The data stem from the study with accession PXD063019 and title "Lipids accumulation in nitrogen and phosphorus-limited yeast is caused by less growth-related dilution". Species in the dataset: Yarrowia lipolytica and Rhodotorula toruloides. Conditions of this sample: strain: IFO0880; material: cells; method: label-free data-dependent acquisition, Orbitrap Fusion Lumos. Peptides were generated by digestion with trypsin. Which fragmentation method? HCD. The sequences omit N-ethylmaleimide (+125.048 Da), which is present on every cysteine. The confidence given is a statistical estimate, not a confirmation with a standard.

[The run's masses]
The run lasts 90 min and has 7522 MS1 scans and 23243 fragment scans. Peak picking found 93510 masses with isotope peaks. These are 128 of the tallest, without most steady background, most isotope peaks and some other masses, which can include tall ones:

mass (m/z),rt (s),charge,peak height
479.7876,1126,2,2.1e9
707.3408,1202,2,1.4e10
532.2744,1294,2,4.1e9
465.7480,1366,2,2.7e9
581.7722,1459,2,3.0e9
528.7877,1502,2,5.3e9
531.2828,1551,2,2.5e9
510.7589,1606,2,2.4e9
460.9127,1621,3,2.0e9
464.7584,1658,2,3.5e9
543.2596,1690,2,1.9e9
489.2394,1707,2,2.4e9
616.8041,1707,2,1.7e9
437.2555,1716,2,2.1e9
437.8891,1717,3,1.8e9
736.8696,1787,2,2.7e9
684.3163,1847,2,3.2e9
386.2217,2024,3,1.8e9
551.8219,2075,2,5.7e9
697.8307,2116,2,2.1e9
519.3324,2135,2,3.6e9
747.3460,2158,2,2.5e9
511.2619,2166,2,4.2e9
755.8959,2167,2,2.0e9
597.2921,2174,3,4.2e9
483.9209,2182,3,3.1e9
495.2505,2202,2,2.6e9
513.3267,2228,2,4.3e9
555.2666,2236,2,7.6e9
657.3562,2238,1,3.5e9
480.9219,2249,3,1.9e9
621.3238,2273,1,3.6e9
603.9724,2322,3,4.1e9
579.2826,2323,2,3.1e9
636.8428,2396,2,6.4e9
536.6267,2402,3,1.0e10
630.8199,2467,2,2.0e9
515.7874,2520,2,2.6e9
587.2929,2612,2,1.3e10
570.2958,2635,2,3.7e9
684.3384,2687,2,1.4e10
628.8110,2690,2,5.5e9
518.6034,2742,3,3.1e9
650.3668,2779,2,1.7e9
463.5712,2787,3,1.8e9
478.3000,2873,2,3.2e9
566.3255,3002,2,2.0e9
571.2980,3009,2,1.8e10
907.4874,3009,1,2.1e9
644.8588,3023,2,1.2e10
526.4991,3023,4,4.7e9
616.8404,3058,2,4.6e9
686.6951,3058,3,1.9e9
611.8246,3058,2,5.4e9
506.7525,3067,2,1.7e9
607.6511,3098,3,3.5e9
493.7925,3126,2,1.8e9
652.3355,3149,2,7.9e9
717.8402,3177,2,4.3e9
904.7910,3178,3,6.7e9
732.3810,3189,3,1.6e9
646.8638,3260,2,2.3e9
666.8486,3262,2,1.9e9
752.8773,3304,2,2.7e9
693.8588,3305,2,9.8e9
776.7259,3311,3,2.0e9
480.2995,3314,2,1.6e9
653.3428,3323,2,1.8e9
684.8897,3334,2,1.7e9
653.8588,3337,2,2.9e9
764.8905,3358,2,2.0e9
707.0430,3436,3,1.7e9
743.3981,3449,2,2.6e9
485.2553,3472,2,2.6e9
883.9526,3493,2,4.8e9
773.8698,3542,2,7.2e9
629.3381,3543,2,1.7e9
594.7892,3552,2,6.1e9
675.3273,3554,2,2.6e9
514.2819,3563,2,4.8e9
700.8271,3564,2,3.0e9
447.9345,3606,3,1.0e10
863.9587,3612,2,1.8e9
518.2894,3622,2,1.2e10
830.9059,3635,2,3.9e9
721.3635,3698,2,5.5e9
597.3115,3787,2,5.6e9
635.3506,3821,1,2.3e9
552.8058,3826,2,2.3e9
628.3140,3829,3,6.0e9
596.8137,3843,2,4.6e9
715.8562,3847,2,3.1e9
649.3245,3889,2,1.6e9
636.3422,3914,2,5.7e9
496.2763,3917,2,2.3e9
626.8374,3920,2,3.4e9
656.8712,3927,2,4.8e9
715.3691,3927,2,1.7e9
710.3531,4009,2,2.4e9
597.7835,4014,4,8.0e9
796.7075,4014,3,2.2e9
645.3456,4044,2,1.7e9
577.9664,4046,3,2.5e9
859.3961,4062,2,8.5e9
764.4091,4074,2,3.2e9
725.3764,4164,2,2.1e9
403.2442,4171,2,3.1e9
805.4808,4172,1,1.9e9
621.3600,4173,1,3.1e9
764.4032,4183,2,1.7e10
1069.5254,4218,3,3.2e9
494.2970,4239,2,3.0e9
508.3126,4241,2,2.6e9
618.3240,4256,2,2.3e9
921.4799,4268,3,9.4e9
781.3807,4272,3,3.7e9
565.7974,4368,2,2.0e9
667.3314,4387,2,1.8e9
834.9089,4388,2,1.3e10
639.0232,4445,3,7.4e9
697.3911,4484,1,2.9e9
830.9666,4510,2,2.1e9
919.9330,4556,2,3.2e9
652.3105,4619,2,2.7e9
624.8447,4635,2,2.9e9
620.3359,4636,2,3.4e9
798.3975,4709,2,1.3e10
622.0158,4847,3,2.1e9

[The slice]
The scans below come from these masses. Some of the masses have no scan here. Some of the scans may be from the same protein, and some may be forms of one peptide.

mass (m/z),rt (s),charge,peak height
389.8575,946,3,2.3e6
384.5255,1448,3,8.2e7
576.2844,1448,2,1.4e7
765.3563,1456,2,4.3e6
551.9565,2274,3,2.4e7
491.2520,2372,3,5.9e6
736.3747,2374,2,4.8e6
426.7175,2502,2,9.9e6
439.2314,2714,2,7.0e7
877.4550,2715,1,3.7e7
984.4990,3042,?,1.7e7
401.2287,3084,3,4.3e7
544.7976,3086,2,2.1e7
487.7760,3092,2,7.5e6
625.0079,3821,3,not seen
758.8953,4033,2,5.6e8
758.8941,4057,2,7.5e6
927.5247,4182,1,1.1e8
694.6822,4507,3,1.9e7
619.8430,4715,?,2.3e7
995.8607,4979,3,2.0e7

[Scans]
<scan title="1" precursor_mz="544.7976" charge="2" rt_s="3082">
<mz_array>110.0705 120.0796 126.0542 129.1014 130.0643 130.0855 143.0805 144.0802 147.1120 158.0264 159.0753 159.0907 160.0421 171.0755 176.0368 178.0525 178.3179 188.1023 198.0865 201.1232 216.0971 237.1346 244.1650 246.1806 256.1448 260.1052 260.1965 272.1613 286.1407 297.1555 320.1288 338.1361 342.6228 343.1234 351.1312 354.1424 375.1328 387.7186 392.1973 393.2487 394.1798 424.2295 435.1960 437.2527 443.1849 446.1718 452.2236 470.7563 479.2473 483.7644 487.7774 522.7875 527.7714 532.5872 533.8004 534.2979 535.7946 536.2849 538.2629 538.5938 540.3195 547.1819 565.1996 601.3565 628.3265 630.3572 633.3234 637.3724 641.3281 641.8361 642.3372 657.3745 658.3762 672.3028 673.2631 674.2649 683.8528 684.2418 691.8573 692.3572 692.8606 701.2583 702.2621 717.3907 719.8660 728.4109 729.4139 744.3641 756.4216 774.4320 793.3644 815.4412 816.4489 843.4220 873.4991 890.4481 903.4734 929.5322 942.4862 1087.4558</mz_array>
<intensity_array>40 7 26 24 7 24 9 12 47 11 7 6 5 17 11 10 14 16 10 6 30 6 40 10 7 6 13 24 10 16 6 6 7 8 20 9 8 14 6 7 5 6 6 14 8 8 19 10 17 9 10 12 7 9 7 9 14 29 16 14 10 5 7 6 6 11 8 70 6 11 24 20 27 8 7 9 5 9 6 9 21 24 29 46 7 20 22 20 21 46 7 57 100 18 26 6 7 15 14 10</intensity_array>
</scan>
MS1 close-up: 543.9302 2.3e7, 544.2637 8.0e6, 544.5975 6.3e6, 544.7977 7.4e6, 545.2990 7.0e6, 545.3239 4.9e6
Fragment annotation: y1 +K 147.1120, y2 +V 246.1806, y3 +F 393.2487, y4 +F 540.3195, y5 +P 637.3724, y6 +H 774.4320, y6 2+ 387.7186, y7 +V 873.4991, y7 2+ 437.2527, y8 2+ +T 487.7774, b2 +NT 216.0971, b4 +VH 452.2236, b7 +PFF 843.4220, b8 +V 942.4862, y1-H2O 129.1014, y1-NH3 130.0855, b2-H2O 198.0865, b3-H2O 297.1555, b4-NH3 435.1960, a2 188.1023, a4 424.2295, p-H2O 2+ 535.7946, p-NH3 2+ 536.2849, internal PFF 392.1973, immonium H 110.0705, immonium F 120.0796
Likeliest peptide: NTVHPFFVK
Match probability: 99%
From: Short-chain dehydrogenase/reductase SDR family protein (FGENESH: predicted gene_1.637, A0A0K3CCB9)

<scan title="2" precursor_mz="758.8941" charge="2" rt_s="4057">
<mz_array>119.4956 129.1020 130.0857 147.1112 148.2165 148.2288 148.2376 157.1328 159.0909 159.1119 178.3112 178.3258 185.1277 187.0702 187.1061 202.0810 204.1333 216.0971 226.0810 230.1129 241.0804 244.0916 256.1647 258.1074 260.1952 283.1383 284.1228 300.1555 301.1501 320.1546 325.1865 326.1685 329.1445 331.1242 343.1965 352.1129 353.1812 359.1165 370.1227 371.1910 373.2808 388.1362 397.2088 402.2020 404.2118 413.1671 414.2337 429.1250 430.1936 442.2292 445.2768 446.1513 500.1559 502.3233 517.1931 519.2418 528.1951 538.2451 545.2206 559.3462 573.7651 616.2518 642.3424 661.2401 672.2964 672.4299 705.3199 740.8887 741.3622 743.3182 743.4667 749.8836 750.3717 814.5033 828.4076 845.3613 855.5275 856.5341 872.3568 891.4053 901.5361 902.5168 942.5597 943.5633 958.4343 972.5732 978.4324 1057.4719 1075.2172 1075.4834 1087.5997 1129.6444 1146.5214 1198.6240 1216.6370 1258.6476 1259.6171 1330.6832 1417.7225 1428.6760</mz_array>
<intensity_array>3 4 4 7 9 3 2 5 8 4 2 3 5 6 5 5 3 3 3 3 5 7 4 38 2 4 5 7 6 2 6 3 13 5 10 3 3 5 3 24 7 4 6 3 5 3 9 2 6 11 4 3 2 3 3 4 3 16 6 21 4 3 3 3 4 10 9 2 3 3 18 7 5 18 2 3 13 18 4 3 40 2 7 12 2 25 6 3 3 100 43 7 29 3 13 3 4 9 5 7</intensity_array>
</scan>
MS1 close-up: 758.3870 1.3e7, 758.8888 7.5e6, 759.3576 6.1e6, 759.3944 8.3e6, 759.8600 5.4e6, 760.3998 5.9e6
Fragment annotation: y1 +K 147.1112, y2 +I 260.1952, y3 +L 373.2808, y4 +E 502.3233, y5 +G 559.3462, y6 +I 672.4299, y7 +A 743.4667, y8 +A 814.5033, y9 +S 901.5361, y10 +A 972.5732, y11 +D 1087.5997, y12 +E 1216.6370, y13 +N 1330.6832, y14 +S 1417.7225, b2 +VS 187.1061, b3 +N 301.1501, b4 +E 430.1936, b5 +D 545.2206, b6 +A 616.2518, b9 +SAA 845.3613, y1-H2O 129.1020, y1-NH3 130.0857, y12-H2O 1198.6240, b3-H2O 283.1383, b3-NH3 284.1228, b4-NH3 413.1671, b5-NH3 528.1951, a2 159.1119, p-H2O 2+ 749.8836, internal ASA 230.1129, internal AAI 256.1647, internal IGE 300.1555, internal SNE 331.1242, internal SAAI 343.1965, internal NED 359.1165, internal AIGE 371.1910, internal SNED 446.1513
Likeliest peptide: VSNEDASAAIGELIK
Match probability: 99%
From: Short-chain dehydrogenase/reductase SDR family protein (FGENESH: predicted gene_1.637, A0A0K3CCB9)

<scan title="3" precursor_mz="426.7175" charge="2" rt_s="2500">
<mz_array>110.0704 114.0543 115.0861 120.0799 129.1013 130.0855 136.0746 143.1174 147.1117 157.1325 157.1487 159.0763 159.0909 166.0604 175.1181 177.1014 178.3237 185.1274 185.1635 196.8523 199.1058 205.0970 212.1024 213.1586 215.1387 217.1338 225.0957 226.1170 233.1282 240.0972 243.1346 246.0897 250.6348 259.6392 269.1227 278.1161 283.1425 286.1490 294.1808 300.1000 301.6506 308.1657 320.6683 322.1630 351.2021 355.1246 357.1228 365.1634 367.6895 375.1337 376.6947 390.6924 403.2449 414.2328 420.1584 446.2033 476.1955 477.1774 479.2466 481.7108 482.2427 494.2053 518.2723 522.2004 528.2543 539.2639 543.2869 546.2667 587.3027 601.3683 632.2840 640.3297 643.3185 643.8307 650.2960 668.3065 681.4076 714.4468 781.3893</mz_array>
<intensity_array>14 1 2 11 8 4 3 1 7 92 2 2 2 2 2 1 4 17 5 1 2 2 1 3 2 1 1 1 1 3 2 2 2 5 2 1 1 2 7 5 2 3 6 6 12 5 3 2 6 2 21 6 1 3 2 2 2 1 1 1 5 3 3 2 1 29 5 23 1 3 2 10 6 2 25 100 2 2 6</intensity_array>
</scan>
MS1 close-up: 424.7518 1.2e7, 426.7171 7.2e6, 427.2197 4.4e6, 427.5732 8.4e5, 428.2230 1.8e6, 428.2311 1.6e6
Fragment annotation: y1 +K 147.1117, y2 +F 294.1808, y3 +G 351.2021, y4 +M 482.2427, y5 +G 539.2639, y6 +E 668.3065, y7 +I 781.3893, b2 +AI 185.1274, y1-H2O 129.1013, y1-NH3 130.0855, y6-H2O 650.2960, a2 157.1325, internal GF-CO 177.1014, internal GF 205.0970, internal IE-CO 215.1387, internal IE 243.1346, internal GMG 246.0897, internal EGMG 375.1337, immonium F 120.0799
Likeliest peptide: AIEGMGFK
Match probability: 99%
From: ATP-dependent RNA helicase (RHTO0S_02e02652g, A0A061AME2)

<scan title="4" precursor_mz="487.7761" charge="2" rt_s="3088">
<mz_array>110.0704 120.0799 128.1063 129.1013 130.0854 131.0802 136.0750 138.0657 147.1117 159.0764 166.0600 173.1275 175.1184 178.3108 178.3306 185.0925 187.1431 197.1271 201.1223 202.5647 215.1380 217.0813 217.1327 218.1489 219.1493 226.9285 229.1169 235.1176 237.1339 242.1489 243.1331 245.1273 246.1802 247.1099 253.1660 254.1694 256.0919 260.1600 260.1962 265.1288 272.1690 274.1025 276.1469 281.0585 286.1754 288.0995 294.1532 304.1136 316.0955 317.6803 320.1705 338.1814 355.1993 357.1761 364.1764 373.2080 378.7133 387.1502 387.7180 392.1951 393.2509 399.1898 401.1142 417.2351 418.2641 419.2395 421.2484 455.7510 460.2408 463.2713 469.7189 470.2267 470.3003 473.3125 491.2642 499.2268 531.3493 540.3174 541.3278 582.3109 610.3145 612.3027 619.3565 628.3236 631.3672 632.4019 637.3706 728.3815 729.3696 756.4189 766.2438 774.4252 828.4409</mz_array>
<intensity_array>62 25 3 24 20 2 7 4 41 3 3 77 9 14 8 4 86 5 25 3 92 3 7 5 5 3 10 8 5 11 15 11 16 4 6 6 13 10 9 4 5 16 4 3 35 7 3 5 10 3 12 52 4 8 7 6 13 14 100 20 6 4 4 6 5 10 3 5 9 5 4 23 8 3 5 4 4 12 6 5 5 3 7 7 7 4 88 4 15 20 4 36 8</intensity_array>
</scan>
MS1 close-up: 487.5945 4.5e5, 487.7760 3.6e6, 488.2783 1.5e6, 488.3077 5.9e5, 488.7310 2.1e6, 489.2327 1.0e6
Against scan 1, this peptide measures about 114.04 Da lighter. Recurring here: scan 1's y1, y2, y3, y4, y5, y6 and y6 2+. Shifted by that mass: scan 1's b4 to 338.1814 (b3 here), b7 to 729.3696 (b6 here), b8 to 828.4409 (b7 here).
Fragment annotation: y1 +K 147.1117, y2 +V 246.1802, y3 +F 393.2509, y4 +F 540.3174, y5 +P 637.3706, y6 +H 774.4252, y6 2+ 387.7180, b2 +TV 201.1223, b3 +H 338.1814, b5 +PF 582.3109, b6 +F 729.3696, b7 +V 828.4409, y1-H2O 129.1013, y1-NH3 130.0854, b3-H2O 320.1705, a2 173.1275, internal PF-CO 217.1327, internal HP 235.1176, internal VH 237.1339, internal PF 245.1273, internal PFF 392.1951, internal PFFV 491.2642, immonium H 110.0704, immonium F 120.0799
Likeliest peptide: TVHPFFVK
Match probability: 99%
From: Short-chain dehydrogenase/reductase SDR family protein (FGENESH: predicted gene_1.637, A0A0K3CCB9)

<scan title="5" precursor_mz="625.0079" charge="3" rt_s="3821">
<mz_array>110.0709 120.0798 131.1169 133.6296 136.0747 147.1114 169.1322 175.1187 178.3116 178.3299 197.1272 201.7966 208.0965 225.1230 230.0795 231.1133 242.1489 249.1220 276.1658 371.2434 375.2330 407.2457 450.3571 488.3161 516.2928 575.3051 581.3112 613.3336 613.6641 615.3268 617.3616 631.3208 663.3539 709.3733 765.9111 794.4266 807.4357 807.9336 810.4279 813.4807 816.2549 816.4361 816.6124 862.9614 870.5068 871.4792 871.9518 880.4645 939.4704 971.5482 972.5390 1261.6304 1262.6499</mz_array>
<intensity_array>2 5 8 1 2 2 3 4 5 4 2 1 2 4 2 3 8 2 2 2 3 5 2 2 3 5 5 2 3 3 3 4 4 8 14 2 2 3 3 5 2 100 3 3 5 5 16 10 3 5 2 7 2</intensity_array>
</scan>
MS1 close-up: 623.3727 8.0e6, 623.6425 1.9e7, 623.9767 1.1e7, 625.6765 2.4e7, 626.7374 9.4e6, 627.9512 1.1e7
Fragment annotation: y1 +R 175.1187, y4 +NVQ 516.2928, y5 +F 663.3539, y6 +F 810.4279, y7 +E 939.4704, y10 +PPQ 1261.6304, y10 2+ 631.3208, y11 2+ +R 709.3733, y12 2+ +L 765.9111, y13 2+ +T 816.4361, y14 2+ +Q 880.4645, b2 +LQ 242.1489, y13-H2O 2+ 807.4357, y13-NH3 2+ 807.9336, y14-NH3 2+ 871.9518, b2-NH3 225.1230, immonium F 120.0798
Likeliest peptide: LQTLRPPQEFFNVQR
Match probability: 99%
From: PRA1 family protein (AAT19DRAFT_13506, A0A2T0AES1)

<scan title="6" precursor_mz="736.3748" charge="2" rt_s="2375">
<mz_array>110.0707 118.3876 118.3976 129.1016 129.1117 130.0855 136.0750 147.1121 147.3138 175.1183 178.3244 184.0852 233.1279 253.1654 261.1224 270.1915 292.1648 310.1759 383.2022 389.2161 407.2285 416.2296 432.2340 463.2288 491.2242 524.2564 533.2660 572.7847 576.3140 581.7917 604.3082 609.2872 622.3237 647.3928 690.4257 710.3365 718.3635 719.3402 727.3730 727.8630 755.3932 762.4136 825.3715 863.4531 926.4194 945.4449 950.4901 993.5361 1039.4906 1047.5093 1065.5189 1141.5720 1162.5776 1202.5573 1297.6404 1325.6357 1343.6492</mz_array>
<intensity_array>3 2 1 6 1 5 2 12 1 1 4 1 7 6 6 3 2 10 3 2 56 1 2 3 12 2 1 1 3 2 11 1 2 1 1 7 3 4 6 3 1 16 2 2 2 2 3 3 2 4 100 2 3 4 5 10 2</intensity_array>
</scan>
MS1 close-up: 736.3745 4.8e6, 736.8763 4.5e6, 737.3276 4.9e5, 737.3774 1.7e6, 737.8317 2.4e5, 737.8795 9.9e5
Fragment annotation: y1 +K 147.1121, y2 +Y 310.1759, y3 +P 407.2285, y5 +SD 609.2872, y6 +T 710.3365, y7 +D 825.3715, y8 +T 926.4194, y9 +L 1039.4906, y10 +Y 1202.5573, b2 +IR 270.1915, b5 +YLT 647.3928, b6 +D 762.4136, b7 +T 863.4531, b7 2+ 432.2340, b8 +S 950.4901, b9 +D 1065.5189, b9 2+ 533.2660, b10 +P 1162.5776, b10 2+ 581.7917, b11 +Y 1325.6357, y1-H2O 129.1016, y1-NH3 130.0855, y2-H2O 292.1648, y3-H2O 389.2161, b2-NH3 253.1654, b3-NH3 416.2296, b9-H2O 1047.5093, b9-H2O 2+ 524.2564, b10-H2O 2+ 572.7847, a11 1297.6404, p-H2O 2+ 727.3730, p-NH3 2+ 727.8630, internal PY-CO 233.1279, internal PY 261.1224, immonium R 129.1117, immonium Y 136.0750
Likeliest peptide: IRYLTDTSDPYK
Match probability: 99%
From: BY PROTMAP: gi|342321228|gb|EGU13163.1| Nucleoporin-interacting protein NIC96 [Rhodotorula glutinis ATCC 204091] (FGENESH: predicted gene_7.4, A0A0K3CFL4)

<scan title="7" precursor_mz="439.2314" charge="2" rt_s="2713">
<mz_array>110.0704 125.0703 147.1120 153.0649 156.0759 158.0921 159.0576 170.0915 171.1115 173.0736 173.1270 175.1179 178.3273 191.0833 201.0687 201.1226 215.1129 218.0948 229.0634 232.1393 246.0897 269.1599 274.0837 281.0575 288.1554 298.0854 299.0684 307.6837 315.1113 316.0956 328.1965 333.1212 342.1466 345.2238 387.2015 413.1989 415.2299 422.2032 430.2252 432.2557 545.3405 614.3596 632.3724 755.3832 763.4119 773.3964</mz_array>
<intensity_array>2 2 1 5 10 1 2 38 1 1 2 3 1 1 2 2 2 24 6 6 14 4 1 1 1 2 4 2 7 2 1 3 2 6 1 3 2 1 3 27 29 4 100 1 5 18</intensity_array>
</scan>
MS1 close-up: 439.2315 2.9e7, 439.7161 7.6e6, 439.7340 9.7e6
Fragment annotation: y1 +R 175.1179, y2 +G 232.1393, y3 +L 345.2238, y4 +S 432.2557, y5 +L 545.3405, y6 +S 632.3724, y7 +M 763.4119, b2 +NM 246.0897, b3 +S 333.1212, y1-NH3 158.0921, y2-NH3 215.1129, y3-NH3 328.1965, y4-NH3 415.2299, y6-H2O 614.3596, y6-H2O 2+ 307.6837, b2-NH3 229.0634, b3-H2O 315.1113, b3-NH3 316.0956, a2 218.0948, p-H2O 2+ 430.2252, internal LG 171.1115, internal SL-CO 173.1270, internal SL 201.1226, internal SLS 288.1554
Likeliest peptide: NMSLSLGR
Match probability: 99%
From: Pyridoxal phosphate-dependent transferase (AAT19DRAFT_10104, A0A2S9ZZQ5)

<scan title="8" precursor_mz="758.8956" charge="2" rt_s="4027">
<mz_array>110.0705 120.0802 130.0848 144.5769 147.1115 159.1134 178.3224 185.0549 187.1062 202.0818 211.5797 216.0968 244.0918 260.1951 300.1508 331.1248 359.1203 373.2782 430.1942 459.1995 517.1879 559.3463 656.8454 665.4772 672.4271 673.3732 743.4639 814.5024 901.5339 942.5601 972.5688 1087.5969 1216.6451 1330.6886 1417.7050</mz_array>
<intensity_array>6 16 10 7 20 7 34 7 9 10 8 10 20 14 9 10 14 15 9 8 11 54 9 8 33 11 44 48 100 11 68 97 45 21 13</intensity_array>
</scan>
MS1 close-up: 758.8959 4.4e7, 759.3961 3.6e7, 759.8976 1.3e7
Same precursor as scan 2 and at about the same time. The peaks in common include scan 2's y7, y8, y9, y10, y11, y12, y13 and y14.
Fragment annotation: y1 +K 147.1115, y2 +I 260.1951, y3 +L 373.2782, y5 +GE 559.3463, y6 +I 672.4271, y7 +A 743.4639, y8 +A 814.5024, y9 +S 901.5339, y10 +A 972.5688, y11 +D 1087.5969, y12 +E 1216.6451, y13 +N 1330.6886, y14 +S 1417.7050, b2 +VS 187.1062, b4 +NE 430.1942, y1-NH3 130.0848, y13-H2O 2+ 656.8454, a2 159.1134, internal SN 202.0818, internal NE-CO 216.0968, internal NE 244.0918, internal SNE 331.1248, internal NED 359.1203
Likeliest peptide: VSNEDASAAIGELIK
Match probability: 99%
From: Short-chain dehydrogenase/reductase SDR family protein (FGENESH: predicted gene_1.637, A0A0K3CCB9)

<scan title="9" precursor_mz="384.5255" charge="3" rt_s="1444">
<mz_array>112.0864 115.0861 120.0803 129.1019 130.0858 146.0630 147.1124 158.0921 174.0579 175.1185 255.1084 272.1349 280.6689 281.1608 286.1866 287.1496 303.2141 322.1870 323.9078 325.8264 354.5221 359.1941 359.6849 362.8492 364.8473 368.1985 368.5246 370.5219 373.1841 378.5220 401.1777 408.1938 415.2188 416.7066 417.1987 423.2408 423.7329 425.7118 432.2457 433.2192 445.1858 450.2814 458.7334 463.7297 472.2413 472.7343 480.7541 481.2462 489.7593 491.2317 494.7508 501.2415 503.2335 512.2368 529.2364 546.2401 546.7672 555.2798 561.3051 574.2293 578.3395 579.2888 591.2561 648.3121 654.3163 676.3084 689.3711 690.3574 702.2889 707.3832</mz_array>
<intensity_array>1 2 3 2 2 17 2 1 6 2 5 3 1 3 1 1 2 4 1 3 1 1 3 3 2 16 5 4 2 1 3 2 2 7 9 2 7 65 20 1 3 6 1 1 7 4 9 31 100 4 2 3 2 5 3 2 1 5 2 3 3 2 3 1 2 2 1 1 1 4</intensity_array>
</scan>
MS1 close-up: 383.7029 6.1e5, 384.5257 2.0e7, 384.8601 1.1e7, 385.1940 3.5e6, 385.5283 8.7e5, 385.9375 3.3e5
Fragment annotation: y1 +K 147.1124, y2 +R 303.2141, y3 +F 450.2814, y4 +Q 578.3395, y5 +E 707.3832, y6 2+ +R 432.2457, y7 2+ +D 489.7593, b1 +[Acetyl]-M 174.0579, b3 +DR 445.1858, b4 +E 574.2293, b5 +Q 702.2889, b7 2+ +FR 503.2335, y1-H2O 129.1019, y1-NH3 130.0858, y2-NH3 286.1866, y4-NH3 2+ 281.1608, y5-H2O 689.3711, y5-NH3 690.3574, y6-H2O 2+ 423.2408, y6-NH3 2+ 423.7329, y7-H2O 2+ 480.7541, y7-NH3 2+ 481.2462, a1 146.0630, p-H2O 3+ 378.5220, internal DR 272.1349, internal DRE 401.1777, internal DREQ 529.2364, immonium R-NH3 112.0864, immonium F 120.0803
Likeliest peptide: [Acetyl]-MDREQFRK
Match probability: 99%
From: Pyridoxal phosphate-dependent transferase (AAT19DRAFT_10104, A0A2S9ZZQ5)

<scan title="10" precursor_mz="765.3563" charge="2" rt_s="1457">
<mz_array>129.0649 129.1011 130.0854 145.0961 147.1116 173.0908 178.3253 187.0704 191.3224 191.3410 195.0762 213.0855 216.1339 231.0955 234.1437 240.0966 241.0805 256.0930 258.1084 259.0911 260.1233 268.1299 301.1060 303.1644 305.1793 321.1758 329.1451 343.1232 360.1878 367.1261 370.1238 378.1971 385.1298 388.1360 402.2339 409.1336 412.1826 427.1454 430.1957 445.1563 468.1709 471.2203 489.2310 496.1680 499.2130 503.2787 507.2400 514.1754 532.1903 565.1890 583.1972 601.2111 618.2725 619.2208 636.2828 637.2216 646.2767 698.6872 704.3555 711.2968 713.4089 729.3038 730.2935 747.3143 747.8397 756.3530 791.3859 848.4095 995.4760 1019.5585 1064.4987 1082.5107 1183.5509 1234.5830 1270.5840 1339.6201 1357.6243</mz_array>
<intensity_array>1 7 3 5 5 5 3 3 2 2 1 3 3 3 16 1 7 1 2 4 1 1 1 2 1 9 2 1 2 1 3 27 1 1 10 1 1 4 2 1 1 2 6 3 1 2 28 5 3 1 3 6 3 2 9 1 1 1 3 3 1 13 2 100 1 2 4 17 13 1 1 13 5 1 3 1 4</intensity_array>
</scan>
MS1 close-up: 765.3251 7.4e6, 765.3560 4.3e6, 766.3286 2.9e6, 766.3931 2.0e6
Fragment annotation: y1 +K 147.1116, y3 +SA 305.1793, y4 +P 402.2339, y5 +T 503.2787, y7 +SN 704.3555, y8 +S 791.3859, y9 +G 848.4095, y10 +F 995.4760, y11 +S 1082.5107, y12 +T 1183.5509, y13 +S 1270.5840, y14 +S 1357.6243, b2 +TA 173.0908, b3 +S 260.1233, y1-H2O 129.1011, y1-NH3 130.0854, y10-H2O 2+ 489.2310, y11-H2O 1064.4987, y14-H2O 1339.6201, b4-H2O 329.1451, b5-H2O 430.1957, a2 145.0961, p-H2O 2+ 756.3530
Likeliest peptide: TASSTSFGSSNTPSAK
Match probability: 98%
From: Impact-like protein (Rt10032_c13g5083, A0A511KMG7)

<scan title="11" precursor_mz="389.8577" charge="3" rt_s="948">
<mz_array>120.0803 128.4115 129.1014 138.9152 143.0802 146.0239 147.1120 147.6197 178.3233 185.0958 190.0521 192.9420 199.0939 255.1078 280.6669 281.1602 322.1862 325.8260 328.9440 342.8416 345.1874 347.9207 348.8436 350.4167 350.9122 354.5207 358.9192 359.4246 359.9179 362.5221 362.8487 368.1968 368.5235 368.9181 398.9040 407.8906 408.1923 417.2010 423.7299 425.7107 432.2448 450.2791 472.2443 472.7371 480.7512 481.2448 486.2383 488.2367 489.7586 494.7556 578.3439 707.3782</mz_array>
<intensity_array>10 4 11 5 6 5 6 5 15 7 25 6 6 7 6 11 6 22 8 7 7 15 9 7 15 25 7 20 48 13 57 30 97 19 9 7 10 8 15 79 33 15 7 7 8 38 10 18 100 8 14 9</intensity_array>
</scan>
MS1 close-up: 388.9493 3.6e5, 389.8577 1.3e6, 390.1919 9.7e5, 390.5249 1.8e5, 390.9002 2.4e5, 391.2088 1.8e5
Compared with scan 9, this peptide measures about 16.00 Da heavier. The peaks in common include that scan's y1, y3, y4, y5, y6 2+ and y7 2+. Shifted by that mass: scan 9's b1 to 190.0521.
Fragment annotation: y1 +K 147.1120, y3 +FR 450.2791, y4 +Q 578.3439, y5 +E 707.3782, y6 2+ +R 432.2448, y7 2+ +D 489.7586, b1 +[Acetyl]-M[Oxidation] 190.0521, y1-H2O 129.1014, y4-NH3 2+ 281.1602, y5-H2O 2+ 345.1874, y6-NH3 2+ 423.7299, y7-H2O 2+ 480.7512, y7-NH3 2+ 481.2448, p-CH4SO 3+ 368.5235, immonium F 120.0803
Likeliest peptide: [Acetyl]-M[Oxidation]DREQFRK
Match probability: 98%
From: Pyridoxal phosphate-dependent transferase (AAT19DRAFT_10104, A0A2S9ZZQ5)

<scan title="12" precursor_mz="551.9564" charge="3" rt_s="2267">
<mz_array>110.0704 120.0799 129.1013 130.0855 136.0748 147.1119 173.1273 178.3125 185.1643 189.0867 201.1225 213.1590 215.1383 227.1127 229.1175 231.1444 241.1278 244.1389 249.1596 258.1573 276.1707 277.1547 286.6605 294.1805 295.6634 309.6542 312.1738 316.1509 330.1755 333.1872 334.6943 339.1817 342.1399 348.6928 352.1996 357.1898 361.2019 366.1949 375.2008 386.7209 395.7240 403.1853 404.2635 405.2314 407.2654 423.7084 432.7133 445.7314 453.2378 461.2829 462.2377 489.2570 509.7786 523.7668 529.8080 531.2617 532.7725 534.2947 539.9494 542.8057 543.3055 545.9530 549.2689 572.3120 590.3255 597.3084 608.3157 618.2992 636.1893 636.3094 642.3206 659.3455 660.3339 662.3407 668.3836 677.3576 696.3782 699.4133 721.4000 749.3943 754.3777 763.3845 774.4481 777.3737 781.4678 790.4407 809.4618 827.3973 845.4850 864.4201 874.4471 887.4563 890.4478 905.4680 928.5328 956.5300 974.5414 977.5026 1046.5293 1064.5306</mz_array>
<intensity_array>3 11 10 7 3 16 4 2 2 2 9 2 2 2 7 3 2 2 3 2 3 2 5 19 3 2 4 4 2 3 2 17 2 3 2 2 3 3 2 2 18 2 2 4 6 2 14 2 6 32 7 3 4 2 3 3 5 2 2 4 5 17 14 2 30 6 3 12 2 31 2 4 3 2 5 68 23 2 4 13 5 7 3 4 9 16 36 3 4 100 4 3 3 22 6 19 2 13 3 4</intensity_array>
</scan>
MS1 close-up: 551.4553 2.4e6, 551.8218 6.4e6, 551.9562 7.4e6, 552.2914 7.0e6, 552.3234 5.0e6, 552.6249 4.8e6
Fragment annotation: y1 +K 147.1119, y3 +TR 404.2635, y4 +G 461.2829, y4 2+ 231.1444, y5 +E 590.3255, y5 2+ 295.6634, y6 +S 677.3576, y6 2+ 339.1817, y7 +L 790.4407, y7 2+ 395.7240, y8 +D 905.4680, y8 2+ 453.2378, y9 2+ +L 509.7786, b2 +SR 244.1389, b6 636.3094, b7 +L 749.3943, b7 2+ 375.2008, b8 +D 864.4201, b8 2+ 432.7133, b9 +L 977.5026, b9 2+ 489.2570, b10 +S 1064.5306, b10 2+ 532.7725, b14 2+ 754.3777, y1-H2O 129.1013, y1-NH3 130.0855, y5-H2O 572.3120, y5-H2O 2+ 286.6605, y6-H2O 659.3455, y6-NH3 660.3339, y6-H2O 2+ 330.1755, y7-H2O 2+ 386.7209, y8-H2O 887.4563, b2-NH3 227.1127, b5-H2O 531.2617, b6-H2O 618.2992, b6-H2O 2+ 309.6542, b7-H2O 2+ 366.1949, b8-H2O 2+ 423.7084, b10-H2O 1046.5293, b10-H2O 2+ 523.7668, a6 608.3157, a7 721.4000, p-H2O 3+ 545.9530, internal SL-CO 173.1273, internal SL 201.1225, internal LD 229.1175, internal TR 258.1573, internal SLD 316.1509, immonium F 120.0799
Likeliest peptide: SRAFSSLDLSEGTRK
Match probability: 99%
From: ATP-dependent RNA helicase (RHTO0S_02e02652g, A0A061AME2)

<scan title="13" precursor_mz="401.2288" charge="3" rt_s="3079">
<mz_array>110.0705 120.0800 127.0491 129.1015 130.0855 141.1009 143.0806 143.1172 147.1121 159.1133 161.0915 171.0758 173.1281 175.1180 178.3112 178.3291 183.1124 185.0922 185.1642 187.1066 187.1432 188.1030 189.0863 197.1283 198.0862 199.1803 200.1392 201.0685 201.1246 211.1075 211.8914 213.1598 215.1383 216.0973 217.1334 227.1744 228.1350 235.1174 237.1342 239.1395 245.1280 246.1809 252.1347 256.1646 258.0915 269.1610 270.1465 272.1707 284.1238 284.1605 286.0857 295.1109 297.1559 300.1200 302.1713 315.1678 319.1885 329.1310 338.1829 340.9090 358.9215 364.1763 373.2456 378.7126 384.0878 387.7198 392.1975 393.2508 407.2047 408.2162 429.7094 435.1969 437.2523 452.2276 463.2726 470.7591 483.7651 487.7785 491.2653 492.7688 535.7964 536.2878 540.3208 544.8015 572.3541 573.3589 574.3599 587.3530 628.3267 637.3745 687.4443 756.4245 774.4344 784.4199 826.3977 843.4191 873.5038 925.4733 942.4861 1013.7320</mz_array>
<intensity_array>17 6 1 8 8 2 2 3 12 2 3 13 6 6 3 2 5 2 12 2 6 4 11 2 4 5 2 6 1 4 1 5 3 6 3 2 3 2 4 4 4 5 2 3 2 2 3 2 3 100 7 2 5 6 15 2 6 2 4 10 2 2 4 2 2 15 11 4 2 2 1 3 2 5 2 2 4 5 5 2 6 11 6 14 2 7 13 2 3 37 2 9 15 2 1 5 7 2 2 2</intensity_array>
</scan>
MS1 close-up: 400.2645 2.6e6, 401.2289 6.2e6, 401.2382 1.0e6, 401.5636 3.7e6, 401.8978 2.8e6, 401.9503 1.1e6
Compared with scan 1, this peptide measures about 113.08 Da heavier. The two peak together, so the shorter may have broken off the longer in the ion source. Recurring here: scan 1's y3, y4, y5, y6, y6 2+, y7, y7 2+ and y8 2+.
Fragment annotation: y1 +K 147.1121, y2 +V 246.1809, y3 +F 393.2508, y3 2+ 197.1283, y4 +F 540.3208, y5 +P 637.3745, y5 2+ 319.1885, y6 +H 774.4344, y6 2+ 387.7198, y7 +V 873.5038, y7 2+ 437.2523, y8 2+ +T 487.7785, y9 2+ +N 544.8015, b2 +IN 228.1350, y1-H2O 129.1015, y1-NH3 130.0855, y9-H2O 2+ 535.7964, y9-NH3 2+ 536.2878, b2-NH3 211.1075, a2 200.1392, internal NTV-H2O 297.1559, internal NTV 315.1678, internal TVH 338.1829, internal PFF 392.1975, internal NTVH 452.2276, internal PFFV 491.2653, immonium H 110.0705, immonium F 120.0800
Likeliest peptide: INTVHPFFVK
Match probability: 99%
From: Short-chain dehydrogenase/reductase SDR family protein (FGENESH: predicted gene_1.637, A0A0K3CCB9)

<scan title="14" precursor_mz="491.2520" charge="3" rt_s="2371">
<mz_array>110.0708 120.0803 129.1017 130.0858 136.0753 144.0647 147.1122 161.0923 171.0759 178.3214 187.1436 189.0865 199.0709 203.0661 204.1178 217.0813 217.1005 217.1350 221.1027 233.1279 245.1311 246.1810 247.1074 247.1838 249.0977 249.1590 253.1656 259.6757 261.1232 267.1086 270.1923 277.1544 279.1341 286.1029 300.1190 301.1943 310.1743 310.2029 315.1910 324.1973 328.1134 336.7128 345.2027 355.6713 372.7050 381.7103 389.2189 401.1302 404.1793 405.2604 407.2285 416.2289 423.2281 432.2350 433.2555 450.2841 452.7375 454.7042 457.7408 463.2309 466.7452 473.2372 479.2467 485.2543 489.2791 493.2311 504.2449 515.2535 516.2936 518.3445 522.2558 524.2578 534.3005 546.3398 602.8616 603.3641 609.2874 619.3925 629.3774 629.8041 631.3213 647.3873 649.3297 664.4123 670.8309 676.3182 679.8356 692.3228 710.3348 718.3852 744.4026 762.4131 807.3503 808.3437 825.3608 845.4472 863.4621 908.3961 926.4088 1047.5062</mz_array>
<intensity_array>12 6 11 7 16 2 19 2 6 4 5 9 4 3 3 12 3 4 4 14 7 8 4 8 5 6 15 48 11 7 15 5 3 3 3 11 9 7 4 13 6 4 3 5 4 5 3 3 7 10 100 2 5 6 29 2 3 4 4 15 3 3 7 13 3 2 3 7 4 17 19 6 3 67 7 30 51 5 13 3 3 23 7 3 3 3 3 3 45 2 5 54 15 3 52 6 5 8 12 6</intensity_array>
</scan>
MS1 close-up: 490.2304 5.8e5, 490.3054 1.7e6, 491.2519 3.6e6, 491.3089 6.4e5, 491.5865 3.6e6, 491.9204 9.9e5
Same neutral mass as scan 6, at another charge and at about the same time. The peaks in common include scan 6's b7 2+, y1, y2, y3, y5, y6, y7 and y8.
Fragment annotation: y1 +K 147.1122, y2 +Y 310.1743, y3 +P 407.2285, y3 2+ 204.1178, y4 +D 522.2558, y5 +S 609.2874, y6 +T 710.3348, y6 2+ 355.6713, y7 +D 825.3608, y8 +T 926.4088, y11 2+ +RYL 679.8356, b2 +IR 270.1923, b3 +Y 433.2555, b4 +L 546.3398, b5 +T 647.3873, b5 2+ 324.1973, b6 +D 762.4131, b6 2+ 381.7103, b7 +T 863.4621, b7 2+ 432.2350, y1-H2O 129.1017, y1-NH3 130.0858, y3-H2O 389.2189, y4-H2O 504.2449, y6-H2O 692.3228, y7-H2O 807.3503, y7-H2O 2+ 404.1793, y8-H2O 908.3961, y8-H2O 2+ 454.7042, y11-H2O 2+ 670.8309, b2-NH3 253.1656, b3-NH3 416.2289, b5-H2O 629.3774, b5-H2O 2+ 315.1910, b6-H2O 744.4026, b6-H2O 2+ 372.7050, b7-H2O 845.4472, b7-H2O 2+ 423.2281, b8-H2O 2+ 466.7452, b9-H2O 1047.5062, b9-H2O 2+ 524.2578, a3 405.2604, a4 518.3445, a5 619.3925, internal TS-CO 161.0923, internal TS-H2O 171.0759, internal TS 189.0865, internal TD-H2O 199.0709, internal SD 203.0661, internal TD 217.0813, internal PY-CO 233.1279, internal YL-CO 249.1590, internal PY 261.1232, internal YL 277.1544, internal SDP 300.1190, internal YLTD 493.2311, internal RYLT 534.3005, immonium Y 136.0753
Likeliest peptide: IRYLTDTSDPYK
Match probability: 99%
From: BY PROTMAP: gi|342321228|gb|EGU13163.1| Nucleoporin-interacting protein NIC96 [Rhodotorula glutinis ATCC 204091] (FGENESH: predicted gene_7.4, A0A0K3CFL4)

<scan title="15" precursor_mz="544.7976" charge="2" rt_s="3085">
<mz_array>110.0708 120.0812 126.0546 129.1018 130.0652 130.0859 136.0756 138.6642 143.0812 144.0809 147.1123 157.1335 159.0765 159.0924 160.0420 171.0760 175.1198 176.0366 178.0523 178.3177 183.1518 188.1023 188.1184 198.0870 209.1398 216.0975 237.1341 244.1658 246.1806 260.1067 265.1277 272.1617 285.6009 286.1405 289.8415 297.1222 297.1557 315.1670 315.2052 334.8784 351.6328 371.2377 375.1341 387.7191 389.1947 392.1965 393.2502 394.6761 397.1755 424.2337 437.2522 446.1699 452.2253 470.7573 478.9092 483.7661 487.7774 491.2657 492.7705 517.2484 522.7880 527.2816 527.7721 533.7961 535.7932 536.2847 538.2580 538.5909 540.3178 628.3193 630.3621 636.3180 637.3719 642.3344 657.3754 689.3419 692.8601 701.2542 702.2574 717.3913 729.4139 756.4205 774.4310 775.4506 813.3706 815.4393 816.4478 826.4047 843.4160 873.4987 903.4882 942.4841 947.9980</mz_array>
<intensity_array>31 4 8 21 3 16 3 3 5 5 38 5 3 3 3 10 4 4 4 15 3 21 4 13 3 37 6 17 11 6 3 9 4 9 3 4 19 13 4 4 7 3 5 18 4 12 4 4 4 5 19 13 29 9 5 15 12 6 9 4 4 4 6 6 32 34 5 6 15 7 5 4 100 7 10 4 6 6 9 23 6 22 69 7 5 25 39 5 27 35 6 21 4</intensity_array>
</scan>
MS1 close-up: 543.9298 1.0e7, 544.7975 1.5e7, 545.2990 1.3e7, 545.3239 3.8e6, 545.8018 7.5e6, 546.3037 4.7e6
Same precursor as scan 1 and at about the same time. Shared peaks include that scan's y3, y4, y5, y6, y6 2+, y7, y7 2+ and y8 2+.
Fragment annotation: y1 +K 147.1123, y2 +V 246.1806, y3 +F 393.2502, y4 +F 540.3178, y5 +P 637.3719, y6 +H 774.4310, y6 2+ 387.7191, y7 +V 873.4987, y7 2+ 437.2522, y8 2+ +T 487.7774, b2 +NT 216.0975, b3 +V 315.1670, b4 +H 452.2253, b7 +PFF 843.4160, b8 +V 942.4841, y1-H2O 129.1018, y1-NH3 130.0859, b2-H2O 198.0870, b3-H2O 297.1557, a2 188.1023, a4 424.2337, p-H2O 2+ 535.7932, p-NH3 2+ 536.2847, internal VH-CO 209.1398, internal VH 237.1341, internal PFF 392.1965, internal PFFV 491.2657, immonium H 110.0708, immonium F 120.0812
Likeliest peptide: NTVHPFFVK
Match probability: 99%
From: Short-chain dehydrogenase/reductase SDR family protein (FGENESH: predicted gene_1.637, A0A0K3CCB9)

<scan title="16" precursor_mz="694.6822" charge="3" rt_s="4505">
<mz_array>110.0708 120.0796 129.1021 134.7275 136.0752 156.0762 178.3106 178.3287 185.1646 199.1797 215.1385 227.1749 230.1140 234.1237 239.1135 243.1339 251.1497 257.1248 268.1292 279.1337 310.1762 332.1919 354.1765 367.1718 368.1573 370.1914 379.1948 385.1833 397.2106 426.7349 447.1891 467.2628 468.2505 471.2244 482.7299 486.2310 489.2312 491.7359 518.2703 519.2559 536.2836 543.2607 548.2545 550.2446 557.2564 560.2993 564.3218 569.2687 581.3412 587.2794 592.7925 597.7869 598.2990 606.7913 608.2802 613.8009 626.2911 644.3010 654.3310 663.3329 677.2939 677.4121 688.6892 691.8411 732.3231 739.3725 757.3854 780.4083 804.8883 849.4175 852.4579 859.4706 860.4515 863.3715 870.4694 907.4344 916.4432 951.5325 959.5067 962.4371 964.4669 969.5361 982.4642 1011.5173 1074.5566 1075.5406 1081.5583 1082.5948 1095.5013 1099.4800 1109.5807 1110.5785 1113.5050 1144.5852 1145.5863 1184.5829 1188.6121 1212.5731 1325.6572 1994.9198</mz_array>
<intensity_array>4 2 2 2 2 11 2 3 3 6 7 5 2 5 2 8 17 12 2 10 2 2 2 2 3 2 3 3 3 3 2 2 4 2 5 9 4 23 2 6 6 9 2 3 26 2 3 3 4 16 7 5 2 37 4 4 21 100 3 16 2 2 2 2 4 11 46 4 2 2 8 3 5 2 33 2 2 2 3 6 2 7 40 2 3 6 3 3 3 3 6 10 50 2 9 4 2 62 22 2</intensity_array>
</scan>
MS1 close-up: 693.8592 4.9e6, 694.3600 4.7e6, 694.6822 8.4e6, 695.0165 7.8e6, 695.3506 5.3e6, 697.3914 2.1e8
Fragment annotation: y1 +H 156.0762, y2 +T 257.1248, y3 +Q 385.1833, y4 +T 486.2310, y5 +T 587.2794, y6 +G 644.3010, y7 +L 757.3854, y7 2+ 379.1948, y8 +I 870.4694, y9 +V 969.5361, y17 2+ 916.4432, b2 +LH 251.1497, b5 +PST 536.2836, b7 +PF 780.4083, b9 +SD 982.4642, b9 2+ 491.7359, b10 +M 1113.5050, b10 2+ 557.2564, b11 +V 1212.5731, b11 2+ 606.7913, b12 +I 1325.6572, b12 2+ 663.3329, y2-H2O 239.1135, y3-H2O 367.1718, y3-NH3 368.1573, y5-H2O 569.2687, y6-H2O 626.2911, y7-H2O 739.3725, y7-H2O 2+ 370.1914, y8-H2O 852.4579, y8-H2O 2+ 426.7349, y9-H2O 951.5325, b5-H2O 518.2703, b9-H2O 2+ 482.7299, b10-H2O 1095.5013, b10-H2O 2+ 548.2545, b11-H2O 2+ 597.7869, b12-H2O 2+ 654.3310, a11 1184.5829, internal IL-CO 199.1797, internal IL 227.1749, internal TQ 230.1140, internal PFSD 447.1891, internal PFSDMV 677.2939, immonium H 110.0708, immonium F 120.0796
Likeliest peptide: LHPSTPFSDMVILGTTQTH
Match probability: 99%
From: Pyridoxal phosphate-dependent transferase (AAT19DRAFT_10104, A0A2S9ZZQ5)

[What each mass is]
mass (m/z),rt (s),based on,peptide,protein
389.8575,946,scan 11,[Acetyl]-M[Oxidation]DREQFRK,Pyridoxal phosphate-dependent transferase (A0A2S9ZZQ5)
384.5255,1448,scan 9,[Acetyl]-MDREQFRK,Pyridoxal phosphate-dependent transferase (A0A2S9ZZQ5)
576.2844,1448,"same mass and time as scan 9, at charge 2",[Acetyl]-MDREQFRK,Pyridoxal phosphate-dependent transferase (A0A2S9ZZQ5)
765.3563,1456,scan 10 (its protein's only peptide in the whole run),TASSTSFGSSNTPSAK,Impact-like protein (A0A511KMG7) (rests on one peptide)
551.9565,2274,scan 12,SRAFSSLDLSEGTRK,ATP-dependent RNA helicase (A0A061AME2)
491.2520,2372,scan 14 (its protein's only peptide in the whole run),IRYLTDTSDPYK,BY PROTMAP: gi|342321228|gb|EGU13163.1| Nucleoporin-interacting protein NIC96 [Rhodotorula glutinis ATCC 204091] (A0A0K3CFL4) (rests on one peptide)
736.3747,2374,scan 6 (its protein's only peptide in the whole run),IRYLTDTSDPYK,BY PROTMAP: gi|342321228|gb|EGU13163.1| Nucleoporin-interacting protein NIC96 [Rhodotorula glutinis ATCC 204091] (A0A0K3CFL4) (rests on one peptide)
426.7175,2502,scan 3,AIEGMGFK,ATP-dependent RNA helicase (A0A061AME2)
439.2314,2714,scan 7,NMSLSLGR,Pyridoxal phosphate-dependent transferase (A0A2S9ZZQ5)
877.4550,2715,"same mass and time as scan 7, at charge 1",NMSLSLGR,Pyridoxal phosphate-dependent transferase (A0A2S9ZZQ5)
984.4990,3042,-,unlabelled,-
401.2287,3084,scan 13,INTVHPFFVK,Short-chain dehydrogenase/reductase SDR family protein (A0A0K3CCB9)
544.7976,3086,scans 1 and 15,NTVHPFFVK,Short-chain dehydrogenase/reductase SDR family protein (A0A0K3CCB9)
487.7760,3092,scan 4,TVHPFFVK,Short-chain dehydrogenase/reductase SDR family protein (A0A0K3CCB9)
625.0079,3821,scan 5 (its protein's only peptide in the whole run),LQTLRPPQEFFNVQR,PRA1 family protein (A0A2T0AES1) (rests on one peptide)
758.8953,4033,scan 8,VSNEDASAAIGELIK,Short-chain dehydrogenase/reductase SDR family protein (A0A0K3CCB9)
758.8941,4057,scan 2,VSNEDASAAIGELIK,Short-chain dehydrogenase/reductase SDR family protein (A0A0K3CCB9)
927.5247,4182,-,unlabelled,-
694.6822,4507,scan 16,LHPSTPFSDMVILGTTQTH,Pyridoxal phosphate-dependent transferase (A0A2S9ZZQ5)
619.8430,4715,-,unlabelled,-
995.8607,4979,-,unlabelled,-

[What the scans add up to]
- Scans 1, 2, 4, 8, 13 and 15: 4 peptides of Short-chain dehydrogenase/reductase SDR family protein (FGENESH: predicted gene_1.637, A0A0K3CCB9). These scans cover residues 2-16 and 231-240 of its 340 residues.
- Scans 3 and 12: 2 peptides of ATP-dependent RNA helicase (RHTO0S_02e02652g, A0A061AME2). These scans cover residues 128-150 of its 656 residues.
- Scans 7, 9, 11 and 16: 3 peptides of Pyridoxal phosphate-dependent transferase (AAT19DRAFT_10104, A0A2S9ZZQ5). These scans cover residues 1-8, 165-183 and 404-411 of its 565 residues.